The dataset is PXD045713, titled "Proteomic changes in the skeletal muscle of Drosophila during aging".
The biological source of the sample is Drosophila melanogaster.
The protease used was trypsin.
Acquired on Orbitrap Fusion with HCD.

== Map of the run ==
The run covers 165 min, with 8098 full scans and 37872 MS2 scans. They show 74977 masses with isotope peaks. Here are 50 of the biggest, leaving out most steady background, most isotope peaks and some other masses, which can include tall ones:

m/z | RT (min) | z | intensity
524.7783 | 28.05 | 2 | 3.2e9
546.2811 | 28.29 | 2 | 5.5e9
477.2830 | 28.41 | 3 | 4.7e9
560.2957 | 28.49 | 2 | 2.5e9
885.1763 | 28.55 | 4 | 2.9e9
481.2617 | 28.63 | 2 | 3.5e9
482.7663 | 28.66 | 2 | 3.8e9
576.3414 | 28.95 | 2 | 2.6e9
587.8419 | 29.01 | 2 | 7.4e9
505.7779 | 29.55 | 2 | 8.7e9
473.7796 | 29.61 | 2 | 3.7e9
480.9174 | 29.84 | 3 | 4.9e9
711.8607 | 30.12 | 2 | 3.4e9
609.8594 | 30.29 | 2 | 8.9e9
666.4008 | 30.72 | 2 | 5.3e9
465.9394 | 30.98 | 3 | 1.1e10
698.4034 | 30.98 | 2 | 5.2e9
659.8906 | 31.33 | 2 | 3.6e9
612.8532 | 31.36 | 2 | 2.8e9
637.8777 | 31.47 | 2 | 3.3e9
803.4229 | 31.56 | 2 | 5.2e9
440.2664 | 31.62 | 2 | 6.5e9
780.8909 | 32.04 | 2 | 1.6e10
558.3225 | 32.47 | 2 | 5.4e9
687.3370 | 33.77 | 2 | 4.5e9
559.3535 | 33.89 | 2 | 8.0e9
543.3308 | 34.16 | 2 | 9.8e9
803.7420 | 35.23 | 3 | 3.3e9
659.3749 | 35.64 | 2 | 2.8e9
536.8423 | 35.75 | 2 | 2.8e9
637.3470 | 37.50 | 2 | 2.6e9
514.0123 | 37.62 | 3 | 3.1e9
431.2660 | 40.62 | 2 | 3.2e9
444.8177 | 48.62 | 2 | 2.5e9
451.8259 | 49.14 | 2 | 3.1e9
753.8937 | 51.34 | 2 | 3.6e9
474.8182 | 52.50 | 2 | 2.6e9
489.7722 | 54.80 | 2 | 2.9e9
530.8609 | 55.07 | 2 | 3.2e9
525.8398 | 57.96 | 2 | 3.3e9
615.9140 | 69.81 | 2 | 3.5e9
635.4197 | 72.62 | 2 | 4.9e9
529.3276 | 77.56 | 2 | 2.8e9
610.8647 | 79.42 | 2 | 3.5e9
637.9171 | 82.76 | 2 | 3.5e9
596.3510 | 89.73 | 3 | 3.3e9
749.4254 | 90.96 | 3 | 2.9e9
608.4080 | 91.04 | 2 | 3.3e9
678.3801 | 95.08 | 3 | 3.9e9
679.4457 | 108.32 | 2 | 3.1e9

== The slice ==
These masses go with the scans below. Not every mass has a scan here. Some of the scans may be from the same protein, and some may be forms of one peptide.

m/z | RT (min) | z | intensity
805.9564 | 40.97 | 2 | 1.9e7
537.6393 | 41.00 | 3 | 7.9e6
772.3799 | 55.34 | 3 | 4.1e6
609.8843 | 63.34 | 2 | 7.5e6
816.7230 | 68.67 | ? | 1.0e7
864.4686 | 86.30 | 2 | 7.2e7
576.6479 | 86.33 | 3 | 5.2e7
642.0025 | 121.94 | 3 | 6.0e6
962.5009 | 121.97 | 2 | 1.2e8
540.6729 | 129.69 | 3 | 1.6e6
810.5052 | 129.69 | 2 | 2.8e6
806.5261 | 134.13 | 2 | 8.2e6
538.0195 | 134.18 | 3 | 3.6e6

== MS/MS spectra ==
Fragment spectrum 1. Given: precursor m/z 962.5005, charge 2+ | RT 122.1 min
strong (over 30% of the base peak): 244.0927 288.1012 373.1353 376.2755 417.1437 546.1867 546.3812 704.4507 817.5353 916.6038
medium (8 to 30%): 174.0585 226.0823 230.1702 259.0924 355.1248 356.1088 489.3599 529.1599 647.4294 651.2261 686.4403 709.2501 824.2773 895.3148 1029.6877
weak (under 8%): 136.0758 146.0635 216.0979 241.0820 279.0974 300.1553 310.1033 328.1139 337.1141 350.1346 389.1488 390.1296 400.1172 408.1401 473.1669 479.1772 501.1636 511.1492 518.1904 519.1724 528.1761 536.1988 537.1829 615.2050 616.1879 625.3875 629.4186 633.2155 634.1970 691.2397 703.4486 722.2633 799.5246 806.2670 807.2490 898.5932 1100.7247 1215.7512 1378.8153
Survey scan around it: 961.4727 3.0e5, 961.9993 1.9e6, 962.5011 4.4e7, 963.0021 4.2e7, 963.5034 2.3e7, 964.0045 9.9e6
Fragment annotation: 704.4507 (y5), 546.1867 (b4), 417.1437 (b3), 817.5353 (y6), 376.2755 (y1), 916.6038 (y7), 244.0927 (NE internal), 546.3812 (y3), 373.1353 (NEE internal), 288.1012 (b2), 647.4294 (y4), 230.1702 (intact tag), 174.0585 (b1), 489.3599 (y2), 709.2501 (b5), 1029.6877 (y8), 824.2773 (b6), 529.1599 (b4-NH3), 226.0823 (NE-H2O internal), 259.0924 (EE internal), 686.4403 (y5-H2O), 355.1248 (NEE-H2O internal), 895.3148 (b7), 528.1761 (b4-H2O), 799.5246 (y6-H2O), 898.5932 (y7-H2O), 400.1172 (b3-NH3), 216.0979 (GTG internal), 146.0635 (a1), 389.1488 (a3), 350.1346 (YDA internal), 1100.7247 (y9), 1215.7512 (y10), 518.1904 (a4), 807.2490 (b6-NH3), 806.2670 (b6-H2O), 537.1829 (EEYD internal), 279.0974 (YD internal), 390.1296 (EYD-H2O internal), 408.1401 (EYD internal), 536.1988 (NEEY internal), 136.0758 (imm. Y), 479.1772 (EYDA internal), 241.0820 (EE-H2O internal), 629.4186 (y4-H2O), 300.1553 (DAI internal), 691.2397 (b5-H2O), 1378.8153 (y11)
Candidates, best first:
- [Acetyl]-MNEEYDAIVLGTGLK[TMT6plex]: near certain

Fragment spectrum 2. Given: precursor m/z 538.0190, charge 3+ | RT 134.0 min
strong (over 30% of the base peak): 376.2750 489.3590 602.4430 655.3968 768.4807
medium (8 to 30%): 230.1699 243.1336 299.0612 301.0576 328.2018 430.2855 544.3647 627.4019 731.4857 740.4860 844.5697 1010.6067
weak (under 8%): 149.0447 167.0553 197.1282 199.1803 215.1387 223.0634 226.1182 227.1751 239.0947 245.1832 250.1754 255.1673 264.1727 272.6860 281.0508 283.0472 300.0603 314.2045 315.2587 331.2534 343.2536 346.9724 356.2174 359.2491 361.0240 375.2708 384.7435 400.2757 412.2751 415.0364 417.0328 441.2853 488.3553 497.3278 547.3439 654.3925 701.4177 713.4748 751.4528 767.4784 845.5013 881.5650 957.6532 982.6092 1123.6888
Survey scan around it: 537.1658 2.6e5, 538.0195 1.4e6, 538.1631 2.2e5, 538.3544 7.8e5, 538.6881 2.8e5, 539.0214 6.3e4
Fragment annotation: 655.3968 (b4), 376.2750 (y1), 489.3590 (y2), 768.4807 (b5), 602.4430 (y3), 731.4857 (y4), 430.2855 (b2), 740.4860 (a5), 230.1699 (intact tag), 1010.6067 (b7), 243.1336 (LE internal), 627.4019 (a4), 844.5697 (y5), 343.2536 (b1), 713.4748 (y4-H2O), 881.5650 (b6), 215.1387 (LE-CO internal), 199.1803 (IL-CO internal), 226.1182 (PQ internal), 412.2751 (b2-H2O), 315.2587 (a1), 227.1751 (IL internal), 356.2174 (ILE internal), 751.4528 (b5-NH3), 982.6092 (a7), 1123.6888 (b8), 245.1832 (y2^2), 359.2491 (y1-NH3), 957.6532 (y6)
Candidates, best first:
- [TMT6plex]-ISPQILELIK[TMT6plex]: near certain

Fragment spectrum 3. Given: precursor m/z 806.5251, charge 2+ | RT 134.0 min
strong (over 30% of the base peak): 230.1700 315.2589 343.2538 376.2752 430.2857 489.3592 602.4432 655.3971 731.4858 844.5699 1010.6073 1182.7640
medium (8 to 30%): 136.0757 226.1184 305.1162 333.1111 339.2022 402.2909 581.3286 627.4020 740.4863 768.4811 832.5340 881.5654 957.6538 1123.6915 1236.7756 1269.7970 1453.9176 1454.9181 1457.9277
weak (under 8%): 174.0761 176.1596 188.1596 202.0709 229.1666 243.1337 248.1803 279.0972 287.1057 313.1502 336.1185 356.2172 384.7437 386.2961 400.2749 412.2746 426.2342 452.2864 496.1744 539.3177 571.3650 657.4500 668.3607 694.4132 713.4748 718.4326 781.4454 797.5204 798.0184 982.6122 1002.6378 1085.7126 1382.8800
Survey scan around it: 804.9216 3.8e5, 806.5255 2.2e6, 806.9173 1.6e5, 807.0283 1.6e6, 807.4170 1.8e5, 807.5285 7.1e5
Same neutral mass as scan 2, at another charge and at about the same time. Shared peaks include that scan's b7, b8, y1, y2, y3, y4, y5 and y6.
Fragment annotation: 230.1700 (intact tag), 376.2752 (y1), 343.2538 (b1), 430.2857 (b2), 489.3592 (y2), 315.2589 (a1), 602.4432 (y3), 731.4858 (y4), 844.5699 (y5), 1182.7640 (y8), 1010.6073 (b7), 655.3971 (b4), 768.4811 (b5), 1123.6915 (b8), 1269.7970 (y9), 881.5654 (b6), 226.1184 (PQ internal), 957.6538 (y6), 402.2909 (a2), 740.4863 (a5), 1236.7756 (b9), 339.2022 (PQI internal), 627.4020 (a4), 581.3286 (PQILE internal), 798.0184 (precursor-NH3^2), 426.2342 (SPQI internal), 694.4132 (PQILEL internal), 452.2864 (PQIL internal), 313.1502 (SPQ internal), 797.5204 (precursor-H2O^2), 982.6122 (a7), 713.4748 (y4-H2O), 1085.7126 (y7), 412.2746 (b2-H2O), 356.2172 (ILE internal), 243.1337 (LE internal)
Candidates, best first:
- [TMT6plex]-ISPQILELIK[TMT6plex]: near certain

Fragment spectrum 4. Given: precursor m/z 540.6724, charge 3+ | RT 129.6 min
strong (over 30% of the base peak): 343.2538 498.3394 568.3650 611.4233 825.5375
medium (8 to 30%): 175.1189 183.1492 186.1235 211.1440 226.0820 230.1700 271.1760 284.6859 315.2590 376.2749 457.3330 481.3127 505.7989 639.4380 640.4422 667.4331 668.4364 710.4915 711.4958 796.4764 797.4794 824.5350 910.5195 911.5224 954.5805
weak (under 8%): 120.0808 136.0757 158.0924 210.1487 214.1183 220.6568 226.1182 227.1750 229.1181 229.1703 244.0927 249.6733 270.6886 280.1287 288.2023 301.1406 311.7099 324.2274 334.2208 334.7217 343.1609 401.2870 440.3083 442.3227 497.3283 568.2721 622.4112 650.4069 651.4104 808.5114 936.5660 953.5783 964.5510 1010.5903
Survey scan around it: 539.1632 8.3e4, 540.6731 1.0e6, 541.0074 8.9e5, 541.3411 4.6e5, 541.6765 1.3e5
Fragment annotation: 568.3650 (b3), 498.3394 (y4), 343.2538 (b1), 611.4233 (y5), 667.4331 (b4), 175.1189 (y1), 230.1700 (intact tag), 824.5350 (y7), 211.1440 (LP internal), 910.5195 (b6), 315.2590 (a1), 796.4764 (b5), 481.3127 (y4-NH3), 183.1492 (LP-CO internal), 226.0820 (EN-H2O internal), 710.4915 (y6), 186.1235 (NV-CO internal), 639.4380 (a4), 271.1760 (y2-NH3), 244.0927 (EN internal), 249.6733 (y4^2), 226.1182 (PQ internal), 343.1609 (VEN internal), 229.1181 (VE internal), 953.5783 (y8), 324.2274 (LPL internal), 440.3083 (b2), 401.2870 (y3), 214.1183 (NV internal), 288.2023 (y2), 568.2721 (PQVEN internal), 650.4069 (b4-NH3), 158.0924 (y1-NH3), 227.1750 (LL internal)
Candidates, best first:
- [TMT6plex]-LPQVENVLPLLR: near certain

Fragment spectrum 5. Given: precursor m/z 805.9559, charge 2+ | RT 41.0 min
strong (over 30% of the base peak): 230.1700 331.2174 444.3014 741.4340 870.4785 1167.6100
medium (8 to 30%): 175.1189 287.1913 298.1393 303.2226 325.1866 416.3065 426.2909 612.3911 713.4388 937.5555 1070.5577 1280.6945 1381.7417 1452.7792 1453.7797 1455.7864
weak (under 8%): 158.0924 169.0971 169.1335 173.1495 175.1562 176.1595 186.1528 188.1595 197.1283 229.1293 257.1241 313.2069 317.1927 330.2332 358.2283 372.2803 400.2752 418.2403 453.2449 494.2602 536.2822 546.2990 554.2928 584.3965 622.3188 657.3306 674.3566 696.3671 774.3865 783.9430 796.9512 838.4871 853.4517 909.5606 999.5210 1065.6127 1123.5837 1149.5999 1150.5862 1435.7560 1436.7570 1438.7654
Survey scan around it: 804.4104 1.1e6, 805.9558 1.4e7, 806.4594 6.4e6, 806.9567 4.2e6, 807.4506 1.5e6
Fragment annotation: 1167.6100 (y11), 331.2174 (b1), 870.4785 (y8), 444.3014 (b2), 230.1700 (intact tag), 741.4340 (b5), 416.3065 (a2), 303.2226 (a1), 1280.6945 (y12), 175.1189 (y1), 937.5555 (b7), 612.3911 (b4), 1070.5577 (y10), 713.4388 (a5), 325.1866 (PVQ internal), 298.1393 (PAE internal), 426.2909 (b2-H2O), 999.5210 (y9), 853.4517 (y8-NH3), 453.2449 (PVQQ internal), 1150.5862 (y11-NH3), 1065.6127 (b8), 418.2403 (y4), 674.3566 (y6), 796.9512 (precursor-H2O^2), 546.2990 (y5), 317.1927 (y3), 584.3965 (a4), 169.0971 (PA internal), 169.1335 (PV-CO internal), 909.5606 (a7), 229.1293 (y2-NH3), 257.1241 (QQ internal), 158.0924 (y1-NH3), 554.2928 (PVQQT internal), 838.4871 (b6), 622.3188 (PAEPVQ internal), 1149.5999 (y11-H2O), 494.2602 (PAEPV internal), 197.1283 (PV internal), 657.3306 (y6-NH3)
Candidates, best first:
- [TMT6plex]-TLPAEPVQQTAAR: near certain

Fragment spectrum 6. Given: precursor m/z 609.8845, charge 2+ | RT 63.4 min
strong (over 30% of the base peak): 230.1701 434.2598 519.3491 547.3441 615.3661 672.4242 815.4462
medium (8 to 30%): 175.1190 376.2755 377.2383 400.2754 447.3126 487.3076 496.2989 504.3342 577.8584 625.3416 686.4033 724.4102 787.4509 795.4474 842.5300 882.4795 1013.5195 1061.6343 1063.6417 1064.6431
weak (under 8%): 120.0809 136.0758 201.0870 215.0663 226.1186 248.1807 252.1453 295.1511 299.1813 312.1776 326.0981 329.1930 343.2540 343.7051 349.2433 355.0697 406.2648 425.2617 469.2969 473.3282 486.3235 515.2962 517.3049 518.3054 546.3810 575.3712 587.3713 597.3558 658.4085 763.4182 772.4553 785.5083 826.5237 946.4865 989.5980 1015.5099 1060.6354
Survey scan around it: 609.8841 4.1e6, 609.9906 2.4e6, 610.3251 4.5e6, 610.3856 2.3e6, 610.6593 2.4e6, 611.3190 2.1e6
Fragment annotation: 672.4242 (y5), 230.1701 (intact tag), 547.3441 (b3), 519.3491 (a3), 376.2755 (y1), 447.3126 (y2), 400.2754 (b2), 575.3712 (y4), 772.4553 (b6), 226.1186 (PGA internal), 120.0809 (imm. F), 343.2540 (b1)
Candidates, best first:
- [TMT6plex]-LGFPGAAK[TMT6plex]: very likely
Probable second peptide in the scan: [TMT6plex]-GLSQAEMSAVEAIHR [z=3] - 175.1190 (y1), 312.1776 (y2), 425.2617 (y3), 487.3076 (b3), 496.2989 (y4), 615.3661 (b4), 625.3416 (y5), 686.4033 (b5), 724.4102 (y6), 795.4474 (y7), 815.4462 (b6), 882.4795 (y8), 946.4865 (b7), 1013.5195 (y9)

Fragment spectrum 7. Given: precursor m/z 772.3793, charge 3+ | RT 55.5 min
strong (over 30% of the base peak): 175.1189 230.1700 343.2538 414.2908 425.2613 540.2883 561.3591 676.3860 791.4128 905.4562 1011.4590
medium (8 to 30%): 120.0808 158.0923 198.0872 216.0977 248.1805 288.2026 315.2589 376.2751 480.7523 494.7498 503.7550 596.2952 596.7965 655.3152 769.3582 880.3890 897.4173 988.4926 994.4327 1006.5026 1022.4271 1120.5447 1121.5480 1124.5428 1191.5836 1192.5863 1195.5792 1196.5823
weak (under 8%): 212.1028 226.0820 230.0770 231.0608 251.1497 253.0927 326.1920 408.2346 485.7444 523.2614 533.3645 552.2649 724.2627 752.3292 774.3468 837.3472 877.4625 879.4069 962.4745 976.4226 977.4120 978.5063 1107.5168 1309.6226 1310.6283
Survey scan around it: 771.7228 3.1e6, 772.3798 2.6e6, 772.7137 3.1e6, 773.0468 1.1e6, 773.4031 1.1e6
Fragment annotation: 791.4128 (b5), 425.2613 (y3), 676.3860 (b4), 414.2908 (b2), 905.4562 (b6), 230.1700 (intact tag), 1011.4590 (y8), 561.3591 (b3), 175.1189 (y1), 343.2538 (b1), 540.2883 (y4), 769.3582 (y6), 1124.5428 (y9), 994.4327 (y8-NH3), 897.4173 (y7), 315.2589 (a1), 1121.5480 (b8 iso1), 880.3890 (y7-NH3), 1120.5447 (b8), 1006.5026 (b7), 288.2026 (y2), 988.4926 (b7-H2O), 655.3152 (y5), 216.0977 (NT internal), 1196.5823 (y10 iso1), 1195.5792 (y10), 120.0808 (imm. F), 1192.5863 (b9 iso1), 158.0923 (y1-NH3), 1191.5836 (b9), 198.0872 (NT-H2O internal), 879.4069 (y7-H2O), 408.2346 (y3-NH3), 533.3645 (a3), 1310.6283 (y11 iso1), 1107.5168 (y9-NH3), 978.5063 (a7), 253.0927 (DH internal), 523.2614 (y4-NH3), 231.0608 (DD internal), 877.4625 (a6), 230.0770 (DN internal), 1309.6226 (y11), 251.1497 (HI internal), 752.3292 (y6-NH3)
Candidates, best first:
- [TMT6plex]-IAFDDNTNALNQNDDHIR: near certain

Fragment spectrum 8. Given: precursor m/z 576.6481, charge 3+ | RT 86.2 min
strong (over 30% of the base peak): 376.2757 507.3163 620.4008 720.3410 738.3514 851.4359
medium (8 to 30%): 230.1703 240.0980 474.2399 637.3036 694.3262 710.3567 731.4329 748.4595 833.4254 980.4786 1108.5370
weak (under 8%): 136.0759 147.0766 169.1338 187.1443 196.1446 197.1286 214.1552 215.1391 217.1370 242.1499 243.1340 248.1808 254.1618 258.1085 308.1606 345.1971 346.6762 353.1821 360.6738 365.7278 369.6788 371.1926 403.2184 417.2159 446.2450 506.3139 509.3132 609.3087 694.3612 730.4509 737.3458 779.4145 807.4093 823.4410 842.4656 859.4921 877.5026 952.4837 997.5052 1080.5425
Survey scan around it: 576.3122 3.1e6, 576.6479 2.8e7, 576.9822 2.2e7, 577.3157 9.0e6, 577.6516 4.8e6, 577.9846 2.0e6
Fragment annotation: 507.3163 (y2), 738.3514 (b4), 376.2757 (y1), 720.3410 (b4-H2O), 620.4008 (y3), 851.4359 (b5), 637.3036 (b3), 980.4786 (b6), 474.2399 (b2), 230.1703 (intact tag), 748.4595 (y4), 1108.5370 (b7), 710.3567 (a4), 240.0980 (EQ-H2O internal), 731.4329 (y4-NH3), 833.4254 (b5-H2O), 823.4410 (a5), 345.1971 (b1), 609.3087 (a3), 243.1340 (LE internal), 952.4837 (a6), 877.5026 (y5), 258.1085 (EQ internal), 136.0759 (imm. Y), 446.2450 (a2), 215.1391 (TL internal), 197.1286 (TL-H2O internal), 214.1552 (QI-CO internal), 1080.5425 (a7), 859.4921 (y5-H2O), 187.1443 (TL-CO internal), 730.4509 (y4-H2O), 254.1618 (y2^2), 371.1926 (LEQ internal), 353.1821 (LEQ-H2O internal), 242.1499 (QI internal)
Candidates, best first:
- [TMT6plex]-DEYTLEQIMK[TMT6plex]: near certain

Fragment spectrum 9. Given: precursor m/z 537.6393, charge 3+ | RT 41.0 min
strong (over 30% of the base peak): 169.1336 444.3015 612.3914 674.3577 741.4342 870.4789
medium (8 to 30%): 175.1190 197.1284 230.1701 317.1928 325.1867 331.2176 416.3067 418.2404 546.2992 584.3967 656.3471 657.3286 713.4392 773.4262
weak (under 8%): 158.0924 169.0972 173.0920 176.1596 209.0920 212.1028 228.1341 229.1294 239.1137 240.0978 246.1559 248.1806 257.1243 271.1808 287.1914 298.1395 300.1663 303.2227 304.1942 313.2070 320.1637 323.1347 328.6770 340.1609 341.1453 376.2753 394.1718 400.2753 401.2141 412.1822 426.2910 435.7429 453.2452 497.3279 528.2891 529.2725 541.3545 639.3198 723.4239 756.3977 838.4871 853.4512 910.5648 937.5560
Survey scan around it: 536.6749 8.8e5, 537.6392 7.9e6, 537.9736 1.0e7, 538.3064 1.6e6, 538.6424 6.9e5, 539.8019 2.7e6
Same neutral mass as scan 5, at another charge and at about the same time. Recurring here: that scan's b6, b7, y1, y3, y4, y5, y6 and y8.
Fragment annotation: 444.3015 (b2), 741.4342 (b5), 674.3577 (y6), 612.3914 (b4), 870.4789 (y8), 169.1336 (PV-CO internal), 546.2992 (y5), 331.2176 (b1), 713.4392 (a5), 773.4262 (y7), 418.2404 (y4), 175.1190 (y1), 584.3967 (a4), 657.3286 (y6-NH3), 230.1701 (intact tag), 197.1284 (PV internal), 416.3067 (a2), 317.1928 (y3), 656.3471 (y6-H2O), 325.1867 (PVQ internal), 328.6770 (y6-H2O^2), 298.1395 (PAE internal), 246.1559 (y2), 541.3545 (b3), 529.2725 (y5-NH3), 229.1294 (y2-NH3), 435.7429 (y8^2), 426.2910 (b2-H2O), 303.2227 (a1), 257.1243 (QQ internal), 528.2891 (y5-H2O), 158.0924 (y1-NH3), 169.0972 (PA internal), 937.5560 (b7), 853.4512 (y8-NH3), 300.1663 (y3-NH3), 228.1341 (VQ internal), 838.4871 (b6), 723.4239 (b5-H2O), 401.2141 (y4-NH3), 173.0920 (TA internal), 453.2452 (PVQQ internal), 756.3977 (y7-NH3)
Candidates, best first:
- [TMT6plex]-TLPAEPVQQTAAR: near certain

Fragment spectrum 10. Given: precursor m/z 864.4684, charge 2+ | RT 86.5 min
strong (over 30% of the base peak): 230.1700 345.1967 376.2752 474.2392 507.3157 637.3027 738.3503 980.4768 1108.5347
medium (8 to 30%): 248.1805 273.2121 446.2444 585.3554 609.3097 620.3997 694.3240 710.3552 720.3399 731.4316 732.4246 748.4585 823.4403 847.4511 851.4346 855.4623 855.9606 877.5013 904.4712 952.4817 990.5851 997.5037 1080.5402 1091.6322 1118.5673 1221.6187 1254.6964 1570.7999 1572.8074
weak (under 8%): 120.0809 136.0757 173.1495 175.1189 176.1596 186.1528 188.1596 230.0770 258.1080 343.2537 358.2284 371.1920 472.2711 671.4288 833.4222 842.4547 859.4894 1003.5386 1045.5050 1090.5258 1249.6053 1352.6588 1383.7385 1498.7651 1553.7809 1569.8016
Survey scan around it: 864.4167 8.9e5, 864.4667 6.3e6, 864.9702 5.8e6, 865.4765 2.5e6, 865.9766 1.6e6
Same neutral mass as scan 8, at another charge and at about the same time. The peaks in common include scan 8's b5, b6, b7, y1, y2, y3, y4 and y5.
Fragment annotation: 230.1700 (intact tag), 376.2752 (y1), 1108.5347 (b7), 980.4768 (b6), 474.2392 (b2), 507.3157 (y2), 738.3503 (b4), 345.1967 (b1), 637.3027 (b3), 851.4346 (b5), 877.5013 (y5), 748.4585 (y4), 620.3997 (y3), 446.2444 (a2), 1221.6187 (b8), 990.5851 (y6), 720.3399 (b4-H2O), 1091.6322 (y7), 609.3097 (a3), 855.9606 (precursor-NH3^2), 710.3552 (a4), 1080.5402 (a7), 823.4403 (a5), 731.4316 (y4-NH3), 855.4623 (precursor-H2O^2), 952.4817 (a6), 1254.6964 (y8), 833.4222 (b5-H2O), 1352.6588 (b9), 1383.7385 (y9), 1090.5258 (b7-H2O), 136.0757 (imm. Y), 258.1080 (EQ internal), 859.4894 (y5-H2O), 371.1920 (LEQ internal)
Candidates, best first:
- [TMT6plex]-DEYTLEQIMK[TMT6plex]: near certain

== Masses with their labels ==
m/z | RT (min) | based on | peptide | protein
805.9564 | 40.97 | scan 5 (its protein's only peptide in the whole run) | [TMT6plex]-TLPAEPVQQTAAR | Uncharacterized protein, isoform B (Q7KUK9) (rests on one peptide)
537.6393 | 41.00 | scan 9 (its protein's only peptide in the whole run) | [TMT6plex]-TLPAEPVQQTAAR | Uncharacterized protein, isoform B (Q7KUK9) (rests on one peptide)
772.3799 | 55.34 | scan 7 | [TMT6plex]-IAFDDNTNALNQNDDHIR | Ced-12
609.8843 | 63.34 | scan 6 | [TMT6plex]-LGFPGAAK[TMT6plex] | propanoyl-CoA C-acyltransferase (Q9VJ44)
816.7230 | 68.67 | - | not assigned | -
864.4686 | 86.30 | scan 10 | [TMT6plex]-DEYTLEQIMK[TMT6plex] | propanoyl-CoA C-acyltransferase (Q9VJ44)
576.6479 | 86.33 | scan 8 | [TMT6plex]-DEYTLEQIMK[TMT6plex] | propanoyl-CoA C-acyltransferase (Q9VJ44)
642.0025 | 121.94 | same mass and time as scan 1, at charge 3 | [Acetyl]-MNEEYDAIVLGTGLK[TMT6plex] | Gdi
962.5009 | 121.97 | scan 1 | [Acetyl]-MNEEYDAIVLGTGLK[TMT6plex] | Gdi
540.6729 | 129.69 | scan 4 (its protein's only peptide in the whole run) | [TMT6plex]-LPQVENVLPLLR | Mtr4 (rests on one peptide)
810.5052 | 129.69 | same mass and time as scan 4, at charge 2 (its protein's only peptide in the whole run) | [TMT6plex]-LPQVENVLPLLR | Mtr4 (rests on one peptide)
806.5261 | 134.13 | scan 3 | [TMT6plex]-ISPQILELIK[TMT6plex] | Ced-12
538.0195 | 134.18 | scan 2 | [TMT6plex]-ISPQILELIK[TMT6plex] | Ced-12

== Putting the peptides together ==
- Scans 2, 3 and 7: 2 peptides of RE62284p (Ced-12, Q8MS15). These scans cover residues 321-338 and 540-549 of its 724 residues.
- Scans 6, 8 and 10: 2 peptides of propanoyl-CoA C-acyltransferase (Dmel\CG17597, Q9VJ44). These scans cover residues 193-202 and 397-404 of its 407 residues.